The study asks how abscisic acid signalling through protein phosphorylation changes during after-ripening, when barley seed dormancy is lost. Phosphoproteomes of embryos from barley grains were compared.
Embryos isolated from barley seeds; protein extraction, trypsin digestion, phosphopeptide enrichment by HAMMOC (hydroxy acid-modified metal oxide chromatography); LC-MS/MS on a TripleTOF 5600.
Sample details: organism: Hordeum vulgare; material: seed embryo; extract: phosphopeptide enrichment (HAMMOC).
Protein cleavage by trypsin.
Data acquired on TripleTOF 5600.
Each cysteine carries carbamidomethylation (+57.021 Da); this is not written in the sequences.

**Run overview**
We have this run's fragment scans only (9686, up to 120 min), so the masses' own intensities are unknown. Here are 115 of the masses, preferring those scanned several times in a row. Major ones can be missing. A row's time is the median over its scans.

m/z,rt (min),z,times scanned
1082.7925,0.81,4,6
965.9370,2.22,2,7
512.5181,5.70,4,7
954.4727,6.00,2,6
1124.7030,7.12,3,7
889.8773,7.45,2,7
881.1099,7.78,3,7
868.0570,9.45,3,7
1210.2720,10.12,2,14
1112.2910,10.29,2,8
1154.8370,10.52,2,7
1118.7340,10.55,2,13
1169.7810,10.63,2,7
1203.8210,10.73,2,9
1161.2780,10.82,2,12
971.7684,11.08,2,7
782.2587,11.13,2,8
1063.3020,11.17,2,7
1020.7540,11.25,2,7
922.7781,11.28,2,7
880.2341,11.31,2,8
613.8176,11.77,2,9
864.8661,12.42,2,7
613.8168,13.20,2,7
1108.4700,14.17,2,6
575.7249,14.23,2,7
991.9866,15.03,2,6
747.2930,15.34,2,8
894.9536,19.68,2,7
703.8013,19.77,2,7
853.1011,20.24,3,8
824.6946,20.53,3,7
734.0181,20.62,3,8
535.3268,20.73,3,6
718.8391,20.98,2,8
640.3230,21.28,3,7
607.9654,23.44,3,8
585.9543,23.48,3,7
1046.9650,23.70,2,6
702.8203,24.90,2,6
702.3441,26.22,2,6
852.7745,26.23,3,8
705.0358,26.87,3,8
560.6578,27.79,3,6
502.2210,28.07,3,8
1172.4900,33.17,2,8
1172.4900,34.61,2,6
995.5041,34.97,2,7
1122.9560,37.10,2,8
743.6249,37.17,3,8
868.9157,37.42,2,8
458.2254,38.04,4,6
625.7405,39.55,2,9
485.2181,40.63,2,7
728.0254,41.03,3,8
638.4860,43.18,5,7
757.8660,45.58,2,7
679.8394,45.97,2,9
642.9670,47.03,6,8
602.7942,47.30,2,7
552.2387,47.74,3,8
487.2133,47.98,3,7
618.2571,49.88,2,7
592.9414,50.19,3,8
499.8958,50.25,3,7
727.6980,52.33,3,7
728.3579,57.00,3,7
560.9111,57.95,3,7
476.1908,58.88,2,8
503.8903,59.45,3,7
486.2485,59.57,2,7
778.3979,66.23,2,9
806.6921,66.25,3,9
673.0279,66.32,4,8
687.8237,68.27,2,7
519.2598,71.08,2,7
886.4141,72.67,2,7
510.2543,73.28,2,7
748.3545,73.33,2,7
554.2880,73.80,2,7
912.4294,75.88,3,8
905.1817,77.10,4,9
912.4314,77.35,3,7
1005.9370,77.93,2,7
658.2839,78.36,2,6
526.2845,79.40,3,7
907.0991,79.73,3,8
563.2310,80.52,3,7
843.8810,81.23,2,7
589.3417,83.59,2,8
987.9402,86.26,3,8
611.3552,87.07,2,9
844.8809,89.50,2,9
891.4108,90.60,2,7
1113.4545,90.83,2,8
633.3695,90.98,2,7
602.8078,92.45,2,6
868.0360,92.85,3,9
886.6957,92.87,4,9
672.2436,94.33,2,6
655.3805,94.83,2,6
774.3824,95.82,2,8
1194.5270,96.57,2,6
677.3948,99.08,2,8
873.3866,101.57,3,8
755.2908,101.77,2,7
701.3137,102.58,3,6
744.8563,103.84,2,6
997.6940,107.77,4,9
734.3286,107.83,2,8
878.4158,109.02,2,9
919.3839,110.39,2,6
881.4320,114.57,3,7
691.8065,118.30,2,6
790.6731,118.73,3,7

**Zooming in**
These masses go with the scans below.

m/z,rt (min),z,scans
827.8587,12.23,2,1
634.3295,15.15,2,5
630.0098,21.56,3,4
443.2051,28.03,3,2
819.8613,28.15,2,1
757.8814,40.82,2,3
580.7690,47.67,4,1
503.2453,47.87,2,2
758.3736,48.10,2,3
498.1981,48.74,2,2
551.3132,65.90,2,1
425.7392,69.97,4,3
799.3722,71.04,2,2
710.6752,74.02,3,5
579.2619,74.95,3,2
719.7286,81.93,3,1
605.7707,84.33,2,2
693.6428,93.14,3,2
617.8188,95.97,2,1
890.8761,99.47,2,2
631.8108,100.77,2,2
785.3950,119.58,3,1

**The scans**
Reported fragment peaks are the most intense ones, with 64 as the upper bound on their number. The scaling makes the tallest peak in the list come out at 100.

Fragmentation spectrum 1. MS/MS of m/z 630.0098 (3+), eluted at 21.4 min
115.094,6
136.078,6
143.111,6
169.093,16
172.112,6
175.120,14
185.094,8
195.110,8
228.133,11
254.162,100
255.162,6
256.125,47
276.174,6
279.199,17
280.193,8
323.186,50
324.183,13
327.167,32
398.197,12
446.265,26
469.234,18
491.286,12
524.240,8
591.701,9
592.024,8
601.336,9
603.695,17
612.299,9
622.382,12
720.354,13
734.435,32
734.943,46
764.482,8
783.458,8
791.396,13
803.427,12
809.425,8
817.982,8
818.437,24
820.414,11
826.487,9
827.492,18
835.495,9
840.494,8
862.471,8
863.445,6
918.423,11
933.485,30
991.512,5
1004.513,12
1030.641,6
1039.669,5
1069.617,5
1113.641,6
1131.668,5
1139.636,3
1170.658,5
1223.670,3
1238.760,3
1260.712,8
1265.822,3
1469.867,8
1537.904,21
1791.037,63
Best hit: unknown

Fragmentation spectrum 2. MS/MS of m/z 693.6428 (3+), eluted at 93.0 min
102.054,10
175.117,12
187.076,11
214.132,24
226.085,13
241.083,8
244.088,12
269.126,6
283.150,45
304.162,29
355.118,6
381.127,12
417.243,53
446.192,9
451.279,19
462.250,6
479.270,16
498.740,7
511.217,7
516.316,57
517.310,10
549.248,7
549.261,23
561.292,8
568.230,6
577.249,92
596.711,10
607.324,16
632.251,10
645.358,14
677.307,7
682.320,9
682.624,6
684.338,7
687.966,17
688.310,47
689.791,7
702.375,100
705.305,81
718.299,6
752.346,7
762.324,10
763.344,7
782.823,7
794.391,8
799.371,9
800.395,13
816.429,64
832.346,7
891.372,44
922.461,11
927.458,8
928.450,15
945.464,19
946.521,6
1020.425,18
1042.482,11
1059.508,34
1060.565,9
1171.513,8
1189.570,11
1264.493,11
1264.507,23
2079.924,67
Best hit: RGS(+79.97)PVQGEENENGEVLER, probability 99%
Identified fragments:
y6: 702.375
b5: 577.249
b6: 705.305
y7: 816.429
y4: 516.316
y3: 417.243
b3-H3PO4: 283.150
b8: 891.372
y9: 1059.508
y2: 304.162
b2: 214.132
y8: 945.464
b9: 1020.425
prec-NH3^3+: 687.966
b5-H3PO4: 479.270
b6-H3PO4: 607.324
y8-NH3: 928.450
y5: 645.358
b3: 381.127
y1: 175.117
y9-NH3: 1042.482
b11^2+: 632.251
E immonium: 102.054
b7: 762.324
b8^2+: 446.192
y10-NH3: 1171.513
y8-H2O: 927.458

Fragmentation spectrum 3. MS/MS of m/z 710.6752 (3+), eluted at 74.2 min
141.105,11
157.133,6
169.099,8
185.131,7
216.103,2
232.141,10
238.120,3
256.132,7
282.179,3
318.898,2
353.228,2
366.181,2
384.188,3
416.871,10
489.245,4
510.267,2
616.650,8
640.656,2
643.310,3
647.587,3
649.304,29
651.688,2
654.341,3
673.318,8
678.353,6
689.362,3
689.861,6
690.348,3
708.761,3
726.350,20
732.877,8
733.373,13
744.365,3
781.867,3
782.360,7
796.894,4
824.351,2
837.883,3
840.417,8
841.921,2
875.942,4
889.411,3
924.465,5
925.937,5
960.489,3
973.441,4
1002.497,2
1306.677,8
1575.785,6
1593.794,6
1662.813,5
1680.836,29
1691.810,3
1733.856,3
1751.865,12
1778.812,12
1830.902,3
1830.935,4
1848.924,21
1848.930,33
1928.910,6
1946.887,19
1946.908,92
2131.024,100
Best hit: IAPASQSASSLHRPAS(+79.97)QEGR, probability 40%; or IAPASQSAS(+79.97)SLHRPASQEGR, probability 25%; or IAPASQSASS(+79.97)LHRPASQEGR, probability 25%
Localization is not certain.
Identified fragments under the best match:
y18^3+: 649.304
y7-H3PO4: 726.350
y14-H3PO4^2+ iso1: 733.373
y2: 232.141
y16-H3PO4^2+: 840.417
y14-H3PO4^2+: 732.877
b13: 1306.677
b2: 185.131
a2: 157.133
y18-H3PO4^2+: 924.465
y4: 489.245
y15-H3PO4^2+: 796.894
y18^2+: 973.441
y17-H3PO4^2+: 875.942
y16^2+: 889.411
y13-H3PO4^2+: 689.362
y14^2+: 781.867
b3: 282.179
y9-H3PO4^2+: 510.267

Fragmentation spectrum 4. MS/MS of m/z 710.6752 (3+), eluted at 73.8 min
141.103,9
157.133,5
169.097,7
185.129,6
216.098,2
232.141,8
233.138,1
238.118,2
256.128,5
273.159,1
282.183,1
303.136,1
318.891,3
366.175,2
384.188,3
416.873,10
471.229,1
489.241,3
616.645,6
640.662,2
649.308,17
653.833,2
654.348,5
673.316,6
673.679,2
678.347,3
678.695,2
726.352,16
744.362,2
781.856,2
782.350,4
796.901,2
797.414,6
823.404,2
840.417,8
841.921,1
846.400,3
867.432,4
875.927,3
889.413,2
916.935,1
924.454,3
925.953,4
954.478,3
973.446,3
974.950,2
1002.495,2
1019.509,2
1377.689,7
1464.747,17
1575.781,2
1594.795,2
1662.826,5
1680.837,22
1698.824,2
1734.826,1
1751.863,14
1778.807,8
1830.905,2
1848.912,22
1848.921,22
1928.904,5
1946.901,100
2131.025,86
Best hit: IAPASQSASSLHRPAS(+79.97)QEGR, probability 50%; or IAPASQSAS(+79.97)SLHRPASQEGR, probability 25%; or IAPASQSASS(+79.97)LHRPASQEGR, probability 20%
Localization is not certain.
Identified fragments under the best match:
y14-H3PO4: 1464.747
y7-H3PO4: 726.352
y16-H3PO4^2+: 840.417
y2: 232.141
y13-H3PO4: 1377.689
b2: 185.129
a2: 157.133
y17-H3PO4^2+: 875.927
y18^2+: 973.446
y18-H3PO4^2+: 924.454
y4: 489.241
y14^2+: 781.856
y12-H3PO4^2+: 653.833
y9-H3PO4: 1019.509
y16^2+: 889.413
y15-H3PO4^2+: 796.901
b3: 282.183
y4-H2O: 471.229

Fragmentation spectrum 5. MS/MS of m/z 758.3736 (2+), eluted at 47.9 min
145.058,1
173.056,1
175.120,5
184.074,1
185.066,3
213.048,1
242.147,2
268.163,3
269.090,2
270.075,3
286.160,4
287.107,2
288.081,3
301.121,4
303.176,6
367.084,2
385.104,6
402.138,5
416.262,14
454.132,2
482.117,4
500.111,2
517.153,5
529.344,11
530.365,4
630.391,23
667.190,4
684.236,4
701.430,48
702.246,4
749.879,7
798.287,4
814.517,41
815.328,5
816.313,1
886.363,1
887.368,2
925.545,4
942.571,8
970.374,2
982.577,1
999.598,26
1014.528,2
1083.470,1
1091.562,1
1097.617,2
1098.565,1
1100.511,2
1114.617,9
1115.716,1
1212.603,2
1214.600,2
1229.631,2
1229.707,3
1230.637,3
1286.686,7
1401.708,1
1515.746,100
Best hit: NN(+0.98)GDDGQIATLLQR, probability 95%
Identified fragments:
prec: 1515.746
y6: 701.430
y7: 814.517
y9: 999.598
y5: 630.391
y3: 416.262
y4: 529.344
y10: 1114.617
y8: 942.571
y12: 1286.686
y2: 303.176
b4-NH3: 385.104
b8: 815.328
b5: 517.153
y1: 175.120
b8-NH3: 798.287
y8-NH3: 925.545
b7: 702.246
internal-N(+0.98)GD: 288.081
b3-NH3: 270.075
y10-NH3: 1097.617
y11-NH3: 1212.603
y11: 1229.631
b3-H2O: 269.090
b10-NH3: 970.374
y9-NH3: 982.577
internal-N(+0.98)G: 173.056
b9: 886.363
b11-NH3: 1083.470
b2-NH3: 213.048
y13: 1401.708

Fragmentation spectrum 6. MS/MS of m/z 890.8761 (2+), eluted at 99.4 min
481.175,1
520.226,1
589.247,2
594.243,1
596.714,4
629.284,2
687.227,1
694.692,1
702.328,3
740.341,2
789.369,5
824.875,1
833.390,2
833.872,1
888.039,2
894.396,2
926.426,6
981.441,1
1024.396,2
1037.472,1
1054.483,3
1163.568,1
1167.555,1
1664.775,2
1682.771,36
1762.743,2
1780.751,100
Best hit: GQESNLQHSLS(+79.97)CNAR, probability 99%
Identified fragments:
y8-H3PO4: 926.426
y7-H3PO4: 789.369
y6-H3PO4: 702.328
y9-H3PO4: 1054.483
b8: 894.396
b6: 629.284
y5-H3PO4: 589.247
y8: 1024.396
y4: 520.226
y5: 687.227
b9: 981.441
y10-H3PO4: 1167.555

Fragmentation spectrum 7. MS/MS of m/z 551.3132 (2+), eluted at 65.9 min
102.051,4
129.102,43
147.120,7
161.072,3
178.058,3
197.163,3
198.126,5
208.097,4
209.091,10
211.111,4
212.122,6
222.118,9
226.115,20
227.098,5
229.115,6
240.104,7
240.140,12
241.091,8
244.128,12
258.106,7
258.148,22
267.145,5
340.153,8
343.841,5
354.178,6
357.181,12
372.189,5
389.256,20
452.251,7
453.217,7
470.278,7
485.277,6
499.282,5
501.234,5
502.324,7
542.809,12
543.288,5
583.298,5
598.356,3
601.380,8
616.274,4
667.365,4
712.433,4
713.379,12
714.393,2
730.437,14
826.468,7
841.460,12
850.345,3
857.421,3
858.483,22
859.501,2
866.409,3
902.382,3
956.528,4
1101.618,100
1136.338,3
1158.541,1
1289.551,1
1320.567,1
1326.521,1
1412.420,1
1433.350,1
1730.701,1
Best hit: DKQEVIIEK, probability 99%
Identified fragments:
prec: 1101.618
y1-H2O: 129.102
y7: 858.483
y2-H2O: 258.148
b2-H2O: 226.115
y6: 730.437
y7-NH3: 841.460
b6: 713.379
b2: 244.128
y5: 601.380
y4: 502.324
b7: 826.468
b3-H2O: 354.178
y8-NH3^2+: 485.277
b3: 372.189
b2-NH3: 227.098
b4: 501.234
y6-H2O: 712.433

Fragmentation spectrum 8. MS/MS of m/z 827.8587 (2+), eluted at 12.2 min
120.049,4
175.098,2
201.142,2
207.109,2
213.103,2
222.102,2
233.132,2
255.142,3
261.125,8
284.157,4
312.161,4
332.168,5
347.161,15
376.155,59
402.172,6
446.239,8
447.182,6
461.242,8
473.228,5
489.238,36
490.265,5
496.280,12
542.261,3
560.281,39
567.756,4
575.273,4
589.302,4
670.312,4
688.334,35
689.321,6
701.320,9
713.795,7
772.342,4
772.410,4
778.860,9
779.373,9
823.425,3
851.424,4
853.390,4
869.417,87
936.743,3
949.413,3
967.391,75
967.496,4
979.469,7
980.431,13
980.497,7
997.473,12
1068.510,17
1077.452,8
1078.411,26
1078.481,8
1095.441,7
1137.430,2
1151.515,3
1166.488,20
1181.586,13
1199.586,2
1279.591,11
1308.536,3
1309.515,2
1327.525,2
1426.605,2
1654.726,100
Best hit: DLM(+15.99)IAQPAGS(+79.97)EVGDR, probability 99%
Identified fragments:
prec: 1654.726
y9-H3PO4: 869.417
y9: 967.391
b3: 376.155
b5: 560.281
b4: 489.238
b6: 688.334
y10-NH3: 1078.411
y11: 1166.488
y11-H3PO4: 1068.510
y3: 347.161
y12-H3PO4: 1181.586
b5-CH4SO: 496.280
y10-H3PO4: 997.473
y12: 1279.591
y7-H3PO4: 701.320
prec-H3PO4^2+: 778.860
y4: 446.239
internal-LM(+15.99): 261.125
a4: 461.242
y10-H2O: 1077.452
y13^2+: 713.795
y10: 1095.441
b6-H2O: 670.312
y5: 575.273
b5-H2O: 542.261
b12: 1308.536
internal-LM(+15.99)-CO: 233.132
y13: 1426.605

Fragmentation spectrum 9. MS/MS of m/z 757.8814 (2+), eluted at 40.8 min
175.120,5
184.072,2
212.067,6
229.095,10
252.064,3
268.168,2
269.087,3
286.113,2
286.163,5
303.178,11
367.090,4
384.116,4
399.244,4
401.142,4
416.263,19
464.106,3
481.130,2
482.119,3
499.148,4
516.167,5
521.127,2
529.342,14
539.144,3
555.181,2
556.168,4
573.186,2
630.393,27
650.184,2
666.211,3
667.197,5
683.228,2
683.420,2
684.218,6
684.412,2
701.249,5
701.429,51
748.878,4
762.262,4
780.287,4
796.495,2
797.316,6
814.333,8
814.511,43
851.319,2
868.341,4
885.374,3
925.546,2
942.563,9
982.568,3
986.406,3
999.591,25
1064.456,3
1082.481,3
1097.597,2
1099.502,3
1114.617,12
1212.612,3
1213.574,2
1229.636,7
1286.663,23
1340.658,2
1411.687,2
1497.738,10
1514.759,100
Compared with scan 5, this peptide measures about 0.98 Da lighter. Recurring here: scan 5's y5, y6, y7, y8, y9, y10, y11 and y12. Moved by the same mass: scan 5's b5 to 516.167, b7 to 701.249, b8 to 814.333, b9 to 885.374.
Best hit: NNGDDGQIATLLQR, probability 99%
Identified fragments:
prec: 1514.759
y6: 701.429
y7: 814.511
y5: 630.393
y9: 999.591
y12: 1286.663
y3: 416.263
y4: 529.342
y10: 1114.617
y2: 303.178
b2: 229.095
y8: 942.563
b8: 814.333
y11: 1229.636
b7-NH3: 684.218
b2-NH3: 212.067
b8-NH3: 797.316
y1: 175.120
b7: 701.249
b5: 516.167
y7-NH3^2+: 399.244
prec-H2O^2+: 748.878
b4-NH3: 384.116
b9-NH3: 868.341
b6-NH3: 556.168
b4: 401.142
b5-NH3: 499.148
b9: 885.374
b3-NH3: 269.087
y11-NH3: 1212.612
y9-NH3: 982.568
b10: 986.406
b11-NH3: 1082.481
b11: 1099.502
b6: 573.186
y6-NH3: 684.412
y8-NH3: 925.546
y7-H2O: 796.495
b6-H2O: 555.181
b13: 1340.658
y10-NH3: 1097.597
b3: 286.113
b7-H2O: 683.228
y6-H2O: 683.420

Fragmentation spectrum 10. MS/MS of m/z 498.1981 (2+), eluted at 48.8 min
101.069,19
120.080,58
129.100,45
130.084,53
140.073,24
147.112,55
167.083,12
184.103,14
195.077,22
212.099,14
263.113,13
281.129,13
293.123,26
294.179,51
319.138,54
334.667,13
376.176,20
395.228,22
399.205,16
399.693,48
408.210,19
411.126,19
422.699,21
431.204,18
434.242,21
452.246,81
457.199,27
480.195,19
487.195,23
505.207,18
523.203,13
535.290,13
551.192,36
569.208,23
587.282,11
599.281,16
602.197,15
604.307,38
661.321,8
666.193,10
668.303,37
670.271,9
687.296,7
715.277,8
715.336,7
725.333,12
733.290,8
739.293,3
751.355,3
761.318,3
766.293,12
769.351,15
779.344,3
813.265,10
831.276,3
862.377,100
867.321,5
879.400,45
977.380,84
Best hit: QTS(+79.97)M(+15.99)GTFK, probability 80%; or QT(+79.97)SM(+15.99)GTFK, probability 20%
Localization is not certain.
Identified fragments under the best match:
y4: 452.246
F immonium: 120.080
y1: 147.112
y1-NH3: 130.084
y2: 294.179
y1-H2O: 129.100
y6-H3PO4: 668.303
y3: 395.228
y4-H2O: 434.242
a1: 101.069
y5: 599.281
y7-H3PO4: 769.351
b2-H2O: 212.099
y7: 867.321
b7-H2O: 831.276

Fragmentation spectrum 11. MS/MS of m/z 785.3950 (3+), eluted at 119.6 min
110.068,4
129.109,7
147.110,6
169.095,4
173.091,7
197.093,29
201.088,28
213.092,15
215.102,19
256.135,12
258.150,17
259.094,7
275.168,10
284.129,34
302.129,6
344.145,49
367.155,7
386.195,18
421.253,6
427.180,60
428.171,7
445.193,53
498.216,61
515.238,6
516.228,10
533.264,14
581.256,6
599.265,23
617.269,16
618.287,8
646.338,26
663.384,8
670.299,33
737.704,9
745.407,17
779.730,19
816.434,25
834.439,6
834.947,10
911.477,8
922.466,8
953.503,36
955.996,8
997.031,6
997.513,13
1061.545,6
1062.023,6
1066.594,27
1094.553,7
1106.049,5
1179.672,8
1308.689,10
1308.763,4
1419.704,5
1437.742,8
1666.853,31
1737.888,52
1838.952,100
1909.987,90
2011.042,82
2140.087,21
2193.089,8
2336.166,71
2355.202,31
Best hit: (+42.01)-TAETATATQEELLHAVLEEQK, probability 99%
Identified fragments:
y16: 1838.952
y17: 1909.987
y18: 2011.042
b5-H2O: 498.216
b4-H2O: 427.180
b4: 445.193
y15: 1737.888
b3: 344.145
y8: 953.503
b7-H2O: 670.299
y14: 1666.853
b2-H2O: 197.093
internal-AE: 201.088
y9: 1066.594
y5: 646.338
y7: 816.434
b6-H2O: 599.265
y19: 2140.087
prec-NH3^3+: 779.730
b2: 215.102
y2-NH3: 258.150
y6: 745.407
b6: 617.269
y4: 533.264
y18-NH3^2+: 997.513
b5: 516.228
y2: 275.168
y20^3+: 737.704
y20-H2O: 2193.089
y12: 1437.742
y10: 1179.672
b17^2+: 911.477
internal-TA: 173.091
internal-EE: 259.094
internal-LHAV: 421.253
y18-H2O^2+: 997.031
y4-H2O: 515.238
y1: 147.110
y19-H2O^2+: 1061.545
y19-NH3^2+: 1062.023
y20^2+: 1106.049

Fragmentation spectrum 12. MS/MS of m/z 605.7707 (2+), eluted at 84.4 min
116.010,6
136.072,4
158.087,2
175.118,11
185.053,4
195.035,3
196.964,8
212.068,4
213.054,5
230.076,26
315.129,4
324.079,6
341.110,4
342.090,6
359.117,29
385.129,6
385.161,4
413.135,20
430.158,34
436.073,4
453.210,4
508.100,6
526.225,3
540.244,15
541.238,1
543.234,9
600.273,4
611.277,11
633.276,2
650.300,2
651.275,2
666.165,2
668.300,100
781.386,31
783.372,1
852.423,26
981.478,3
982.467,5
Best hit: DNEAIGASYDR, probability 99%
Identified fragments:
y6: 668.300
b4: 430.158
y7: 781.386
b3: 359.117
y8: 852.423
b2: 230.076
b4-NH3: 413.135
y4: 540.244
y5: 611.277
y1: 175.118
b5: 543.234
b3-NH3: 342.090
b2-NH3: 213.054
internal-NEA: 315.129
b2-H2O: 212.068
b6: 600.273
y3: 453.210
b3-H2O: 341.110
y9: 981.478
b5-NH3: 526.225
y6-NH3: 651.275
y6-H2O: 650.300

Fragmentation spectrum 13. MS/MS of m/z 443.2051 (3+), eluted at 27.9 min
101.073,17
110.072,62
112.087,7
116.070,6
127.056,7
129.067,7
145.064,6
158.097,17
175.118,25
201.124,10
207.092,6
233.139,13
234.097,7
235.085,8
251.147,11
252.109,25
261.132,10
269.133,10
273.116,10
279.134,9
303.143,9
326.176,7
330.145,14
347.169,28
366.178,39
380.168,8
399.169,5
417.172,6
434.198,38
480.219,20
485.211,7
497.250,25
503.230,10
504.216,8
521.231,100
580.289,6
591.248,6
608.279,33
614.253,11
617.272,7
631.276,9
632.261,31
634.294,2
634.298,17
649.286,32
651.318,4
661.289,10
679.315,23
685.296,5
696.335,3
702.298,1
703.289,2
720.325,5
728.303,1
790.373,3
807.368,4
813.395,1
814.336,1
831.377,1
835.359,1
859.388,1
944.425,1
Best hit: DLHNQAQSSGDR, probability 99%
Identified fragments:
y5: 521.231
H immonium: 110.072
b3: 366.178
y4: 434.198
b5: 608.279
y6: 649.286
y6-NH3: 632.261
y3: 347.169
y1: 175.118
y5-H2O^2+: 252.109
b6: 679.315
b4: 480.219
y3-NH3: 330.145
internal-LH: 251.147
a2: 201.124
y2-NH3: 273.116
y6-H2O: 631.276
internal-HNQ: 380.168
R-NH3 immonium: 112.087
y4-NH3: 417.172
b5-NH3: 591.248
y7: 720.325
b7: 807.368
a6: 651.318
y7-NH3: 703.289
y9-H2O: 944.425

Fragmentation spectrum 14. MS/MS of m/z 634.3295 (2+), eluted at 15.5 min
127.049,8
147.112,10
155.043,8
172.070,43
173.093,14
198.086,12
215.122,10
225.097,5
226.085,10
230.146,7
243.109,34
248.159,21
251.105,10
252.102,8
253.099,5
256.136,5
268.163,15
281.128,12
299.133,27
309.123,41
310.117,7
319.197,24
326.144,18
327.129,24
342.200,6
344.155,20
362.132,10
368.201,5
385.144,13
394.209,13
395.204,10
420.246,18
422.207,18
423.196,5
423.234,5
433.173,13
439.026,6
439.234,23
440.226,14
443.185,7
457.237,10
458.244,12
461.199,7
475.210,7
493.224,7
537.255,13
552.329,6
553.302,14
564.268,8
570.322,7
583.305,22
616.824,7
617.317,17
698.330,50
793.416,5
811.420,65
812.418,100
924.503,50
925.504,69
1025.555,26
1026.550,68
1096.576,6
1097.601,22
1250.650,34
Best hit: GNATLLDYTATK, probability 99%
Identified fragments:
y7: 811.420
y8: 924.503
y6: 698.330
b2: 172.070
b3: 243.109
y9: 1025.555
y3: 319.197
b4-NH3: 327.129
b5-H2O: 439.234
y5: 583.305
y2: 248.159
b4: 344.155
y4: 420.246
b4-H2O: 326.144
b6-NH3: 553.302
b5: 457.237
y1: 147.112
b3-NH3: 226.085
b2-NH3: 155.043
y2-H2O: 230.146
internal-LDYT: 493.224
b6: 570.322
y10: 1096.576
internal-LLD: 342.200
y7-H2O: 793.416
b3-H2O: 225.097

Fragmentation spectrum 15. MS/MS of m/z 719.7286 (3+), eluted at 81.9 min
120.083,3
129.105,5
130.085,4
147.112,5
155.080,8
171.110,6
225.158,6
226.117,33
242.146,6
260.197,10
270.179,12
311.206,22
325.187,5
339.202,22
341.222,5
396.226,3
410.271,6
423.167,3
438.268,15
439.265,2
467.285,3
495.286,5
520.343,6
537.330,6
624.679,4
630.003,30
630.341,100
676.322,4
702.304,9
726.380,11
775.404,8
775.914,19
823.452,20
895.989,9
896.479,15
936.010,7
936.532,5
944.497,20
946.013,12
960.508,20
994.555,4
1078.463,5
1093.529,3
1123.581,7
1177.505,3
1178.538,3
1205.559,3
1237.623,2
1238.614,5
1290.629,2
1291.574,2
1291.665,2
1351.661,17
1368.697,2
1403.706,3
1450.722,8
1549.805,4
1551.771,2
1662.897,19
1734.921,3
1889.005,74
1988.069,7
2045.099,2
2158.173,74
Best hit: LGVPGAIVVNNYHSSEFLLK, probability 99%
Identified fragments:
internal-PGA: 226.117
y17^3+: 630.003
internal-PGAI: 339.202
y8: 960.508
y17^2+: 944.497
y7: 823.452
y14: 1662.897
y11: 1351.661
internal-PGAIV: 438.268
b3: 270.179
y2: 260.197
y16^2+: 895.989
y13^2+: 775.404
y12: 1450.722
y9: 1123.581
internal-GAI: 242.146
y4: 520.343
b2: 171.110
b6: 495.286
y1: 147.112
internal-VPGA: 325.187
y11^2+: 676.322
y1-NH3: 130.085
y13: 1549.805
F immonium: 120.083
y10: 1237.623

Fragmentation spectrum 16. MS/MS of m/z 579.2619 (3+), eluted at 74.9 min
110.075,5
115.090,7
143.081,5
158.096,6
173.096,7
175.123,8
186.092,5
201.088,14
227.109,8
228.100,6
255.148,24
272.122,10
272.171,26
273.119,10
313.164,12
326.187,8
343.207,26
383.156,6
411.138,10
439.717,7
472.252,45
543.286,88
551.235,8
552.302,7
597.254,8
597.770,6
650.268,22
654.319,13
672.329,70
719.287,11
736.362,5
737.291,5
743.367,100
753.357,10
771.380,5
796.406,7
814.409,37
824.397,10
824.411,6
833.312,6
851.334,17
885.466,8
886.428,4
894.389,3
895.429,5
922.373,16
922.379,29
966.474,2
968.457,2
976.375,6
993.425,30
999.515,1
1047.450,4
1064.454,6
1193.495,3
Best hit: SRS(+79.97)PAASNAAAEAEAPR, probability 90%; or S(+79.97)RSPAASNAAAEAEAPR, probability 10%
Localization is not certain.
Identified fragments under the best match:
y7: 743.367
y5: 543.286
y6: 672.329
y4: 472.252
y8: 814.409
b10: 993.425
b9: 922.379
y3: 343.207
y2: 272.171
y2-NH3: 255.148
b6: 650.268
b8: 851.334
internal-AE: 201.088
y6-H2O: 654.319
b3-H3PO4: 313.164
b7-H2O: 719.287
b9-H3PO4: 824.397
b3: 411.138
b8-H3PO4: 753.357
internal-AAE: 272.122
internal-ASN: 273.119
y3-NH3: 326.187
b2-NH3: 227.109
b12^2+: 597.254
y8-H2O: 796.406
b11: 1064.454
b10-NH3: 976.375
internal-AA: 143.081
b10-H3PO4: 895.429
b7: 737.291
b12: 1193.495
b11-H3PO4: 966.474

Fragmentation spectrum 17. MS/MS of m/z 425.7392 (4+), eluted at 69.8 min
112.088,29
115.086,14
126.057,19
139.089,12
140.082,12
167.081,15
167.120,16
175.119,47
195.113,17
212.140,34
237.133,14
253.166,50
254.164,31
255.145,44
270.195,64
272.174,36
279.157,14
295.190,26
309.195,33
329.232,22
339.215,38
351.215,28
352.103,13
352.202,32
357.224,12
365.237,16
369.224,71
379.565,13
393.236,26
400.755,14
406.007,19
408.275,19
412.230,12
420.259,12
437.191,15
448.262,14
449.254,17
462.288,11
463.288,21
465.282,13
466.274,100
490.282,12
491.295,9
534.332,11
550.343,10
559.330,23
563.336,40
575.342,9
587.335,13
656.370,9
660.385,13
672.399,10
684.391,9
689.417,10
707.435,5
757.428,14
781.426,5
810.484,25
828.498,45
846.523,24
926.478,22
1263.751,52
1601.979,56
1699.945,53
Best hit: LRS(+79.97)PPRRPPPPPPR, probability 99%
Identified fragments:
y4: 466.274
y3: 369.224
b2: 270.195
prec: 1699.945
y11: 1263.751
b2-NH3: 253.166
y1: 175.119
y2-NH3: 255.145
y5: 563.336
b3-H3PO4: 339.215
y2: 272.174
y3-NH3: 352.202
y2-H2O: 254.164
R-NH3 immonium: 112.088
y3-H2O: 351.215
b7-NH3: 926.478
internal-PP: 195.113
y4-NH3: 449.254
internal-PP-CO: 167.120
b3: 437.191
y7: 757.428
y6: 660.385
b10^3+: 412.230
y9^3+: 357.224
b6-H3PO4: 689.417
y10-NH3^2+: 575.342

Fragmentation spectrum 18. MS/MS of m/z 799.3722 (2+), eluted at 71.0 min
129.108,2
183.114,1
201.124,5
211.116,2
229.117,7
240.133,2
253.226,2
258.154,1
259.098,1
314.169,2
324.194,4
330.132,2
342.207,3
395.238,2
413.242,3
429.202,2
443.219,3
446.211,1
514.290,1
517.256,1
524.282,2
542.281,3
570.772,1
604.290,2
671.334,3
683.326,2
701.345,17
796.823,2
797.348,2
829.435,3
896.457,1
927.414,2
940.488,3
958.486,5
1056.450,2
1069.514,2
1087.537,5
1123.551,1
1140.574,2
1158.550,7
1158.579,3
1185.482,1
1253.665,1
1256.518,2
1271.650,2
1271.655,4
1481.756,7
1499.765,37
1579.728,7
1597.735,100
Best hit: EVIAEEKPSAS(+79.97)TEK, probability 60%; or EVIAEEKPS(+79.97)ASTEK, probability 20%; or EVIAEEKPSAST(+79.97)EK, probability 20%
Localization is not certain.
Identified fragments under the best match:
prec: 1597.735
y7-H3PO4: 701.345
y11-H3PO4: 1158.550
b2: 229.117
a2: 201.124
y10-H3PO4: 1087.537
y9-H3PO4: 958.486
b3-H2O: 324.194
b4: 413.242
b3: 342.207
y8-H3PO4: 829.435
b6: 671.334
b5: 542.281
y6-H3PO4: 604.290
y12-H3PO4: 1271.650
y11: 1256.518
y8: 927.414
y9: 1056.450
internal-IAE: 314.169
y5-H3PO4: 517.256
b11-H3PO4: 1123.551
b8: 896.457
y10: 1185.482

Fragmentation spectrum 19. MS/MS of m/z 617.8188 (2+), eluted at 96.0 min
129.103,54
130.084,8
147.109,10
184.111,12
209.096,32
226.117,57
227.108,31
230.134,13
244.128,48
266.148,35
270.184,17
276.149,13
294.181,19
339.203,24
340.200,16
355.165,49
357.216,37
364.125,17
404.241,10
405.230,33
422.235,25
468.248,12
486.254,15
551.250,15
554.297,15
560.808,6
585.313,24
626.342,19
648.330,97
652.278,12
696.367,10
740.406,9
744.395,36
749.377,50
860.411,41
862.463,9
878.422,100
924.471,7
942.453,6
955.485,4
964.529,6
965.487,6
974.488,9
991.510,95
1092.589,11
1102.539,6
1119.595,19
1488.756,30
Best hit: DKIETPEQFK, probability 99%
Identified fragments:
y7: 878.422
y5: 648.330
y8: 991.510
b2-H2O: 226.117
y1-H2O: 129.103
y6: 749.377
b2: 244.128
y7-H2O: 860.411
b3: 357.216
y3: 422.235
b3-H2O: 339.203
y2: 294.181
y9: 1119.595
b4: 486.254
b4-H2O: 468.248
y1: 147.109
y8-NH3: 974.488
y1-NH3: 130.084

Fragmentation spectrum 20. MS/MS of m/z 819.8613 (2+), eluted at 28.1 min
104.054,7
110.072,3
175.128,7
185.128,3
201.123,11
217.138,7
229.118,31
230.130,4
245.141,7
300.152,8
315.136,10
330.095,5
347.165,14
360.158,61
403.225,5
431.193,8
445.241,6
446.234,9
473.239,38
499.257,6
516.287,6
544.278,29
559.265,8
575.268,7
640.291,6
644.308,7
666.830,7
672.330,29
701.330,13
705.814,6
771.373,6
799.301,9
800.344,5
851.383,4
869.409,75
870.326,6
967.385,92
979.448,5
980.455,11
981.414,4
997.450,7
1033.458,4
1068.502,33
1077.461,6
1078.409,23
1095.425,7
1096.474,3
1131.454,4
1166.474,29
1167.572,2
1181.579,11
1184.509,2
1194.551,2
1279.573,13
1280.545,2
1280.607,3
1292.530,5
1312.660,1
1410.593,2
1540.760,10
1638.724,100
Relative to scan 8, the neutral mass is about 15.99 Da lighter. Shared peaks include that scan's y3, y4, y5, y9, y10, y11 and y12. Shifted by that mass: scan 8's b3 to 360.158, b4 to 473.239, b5 to 544.278, b6 to 672.330, y13 to 1410.593.
Best hit: DLMIAQPAGS(+79.97)EVGDR, probability 99%
Identified fragments:
y9: 967.385
y9-H3PO4: 869.409
b3: 360.158
b4: 473.239
y11-H3PO4: 1068.502
b2: 229.118
b5: 544.278
y11: 1166.474
b6: 672.330
y10-NH3: 1078.409
y3: 347.165
y7-H3PO4: 701.330
y12: 1279.573
a2: 201.123
y12-H3PO4: 1181.579
y4: 446.234
y7: 799.301
y10-H3PO4: 997.450
y6-H3PO4: 644.308
M immonium: 104.054
y5: 575.268
y10: 1095.425
y8: 870.326
y12^2+: 640.291
y13^2+: 705.814
a5: 516.287
internal-IA: 185.128
y13: 1410.593

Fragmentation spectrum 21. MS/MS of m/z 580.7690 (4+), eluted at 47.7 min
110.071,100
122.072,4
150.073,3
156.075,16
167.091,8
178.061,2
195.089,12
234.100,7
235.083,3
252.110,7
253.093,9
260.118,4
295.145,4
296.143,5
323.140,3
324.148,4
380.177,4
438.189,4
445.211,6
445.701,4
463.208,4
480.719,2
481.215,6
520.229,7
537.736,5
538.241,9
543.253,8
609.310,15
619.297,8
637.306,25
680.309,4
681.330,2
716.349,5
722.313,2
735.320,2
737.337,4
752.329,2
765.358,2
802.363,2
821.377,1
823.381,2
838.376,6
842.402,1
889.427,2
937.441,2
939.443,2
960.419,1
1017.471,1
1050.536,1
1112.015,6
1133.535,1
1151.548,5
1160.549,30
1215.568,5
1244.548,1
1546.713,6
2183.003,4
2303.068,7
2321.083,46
Best hit: no confident match

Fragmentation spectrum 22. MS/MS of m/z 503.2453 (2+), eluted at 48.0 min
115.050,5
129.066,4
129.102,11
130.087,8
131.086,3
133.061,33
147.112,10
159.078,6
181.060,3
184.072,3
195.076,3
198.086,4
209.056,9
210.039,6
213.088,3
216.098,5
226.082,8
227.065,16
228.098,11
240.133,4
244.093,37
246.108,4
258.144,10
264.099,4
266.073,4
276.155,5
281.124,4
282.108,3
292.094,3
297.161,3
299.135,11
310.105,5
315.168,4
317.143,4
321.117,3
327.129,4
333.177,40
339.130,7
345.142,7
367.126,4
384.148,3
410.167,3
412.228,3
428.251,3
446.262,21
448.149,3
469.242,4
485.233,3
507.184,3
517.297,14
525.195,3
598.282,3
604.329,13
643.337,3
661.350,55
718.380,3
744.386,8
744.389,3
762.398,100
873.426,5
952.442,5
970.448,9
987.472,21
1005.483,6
Best hit: DQTGSALGEK, probability 99%
Identified fragments:
y8: 762.398
y7: 661.350
y3: 333.177
b2: 244.093
y4: 446.262
b2-NH3: 227.065
y5: 517.297
y6: 604.329
internal-TGS-H2O: 228.098
y1-H2O: 129.102
y2-H2O: 258.144
y1: 147.112
y1-NH3: 130.087
b2-H2O: 226.082
b3: 345.142
prec: 1005.483
internal-TG: 159.078
y2: 276.155
a2: 216.098
y9-NH3: 873.426
internal-TGS: 246.108
y3-H2O: 315.168
b3-H2O: 327.129
a3: 317.143
y7-H2O: 643.337
b4-H2O: 384.148
y4-H2O: 428.251
y8-H2O: 744.389

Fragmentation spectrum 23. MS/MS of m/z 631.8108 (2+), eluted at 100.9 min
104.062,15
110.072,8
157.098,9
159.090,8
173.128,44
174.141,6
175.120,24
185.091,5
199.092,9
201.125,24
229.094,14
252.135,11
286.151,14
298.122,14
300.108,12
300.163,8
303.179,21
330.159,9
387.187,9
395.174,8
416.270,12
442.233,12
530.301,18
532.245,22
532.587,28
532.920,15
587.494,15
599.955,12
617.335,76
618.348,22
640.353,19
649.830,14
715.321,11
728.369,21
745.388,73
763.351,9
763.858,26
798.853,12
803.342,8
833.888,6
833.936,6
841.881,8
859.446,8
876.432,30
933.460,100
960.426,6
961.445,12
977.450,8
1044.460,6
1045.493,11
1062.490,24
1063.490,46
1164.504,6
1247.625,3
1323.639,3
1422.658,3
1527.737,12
Best hit: SLEGMQSNIQR, probability 99%
Identified fragments:
y8: 933.460
y5: 617.335
y6: 745.388
a2: 173.128
y7: 876.432
y1: 175.120
b2: 201.125
y9: 1062.490
y2: 303.179
y6-NH3: 728.369
y4: 530.301
y2-NH3: 286.151
y3: 416.270
b7-H2O: 715.321
y9-NH3: 1045.493
b4: 387.187
y5-H2O^2+: 300.163

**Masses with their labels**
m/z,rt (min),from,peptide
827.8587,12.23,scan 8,DLM(+15.99)IAQPAGS(+79.97)EVGDR
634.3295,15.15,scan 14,GNATLLDYTATK
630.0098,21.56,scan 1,unlabelled
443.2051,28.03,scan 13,DLHNQAQSSGDR
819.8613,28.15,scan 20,DLMIAQPAGS(+79.97)EVGDR
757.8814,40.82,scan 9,NNGDDGQIATLLQR
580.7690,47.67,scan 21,unlabelled
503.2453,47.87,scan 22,DQTGSALGEK
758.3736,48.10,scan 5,NN(+0.98)GDDGQIATLLQR
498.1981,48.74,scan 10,QTS(+79.97)M(+15.99)GTFK (site uncertain)
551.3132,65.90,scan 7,DKQEVIIEK
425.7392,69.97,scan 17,LRS(+79.97)PPRRPPPPPPR
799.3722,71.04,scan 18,EVIAEEKPSAS(+79.97)TEK (site uncertain)
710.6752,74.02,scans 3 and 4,IAPASQSASSLHRPAS(+79.97)QEGR (site uncertain)
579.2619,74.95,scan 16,SRS(+79.97)PAASNAAAEAEAPR (site uncertain)
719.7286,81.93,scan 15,LGVPGAIVVNNYHSSEFLLK
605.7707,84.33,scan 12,DNEAIGASYDR
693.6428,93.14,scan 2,RGS(+79.97)PVQGEENENGEVLER
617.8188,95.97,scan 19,DKIETPEQFK
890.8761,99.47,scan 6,GQESNLQHSLS(+79.97)CNAR
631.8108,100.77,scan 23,SLEGMQSNIQR
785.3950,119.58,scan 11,(+42.01)-TAETATATQEELLHAVLEEQK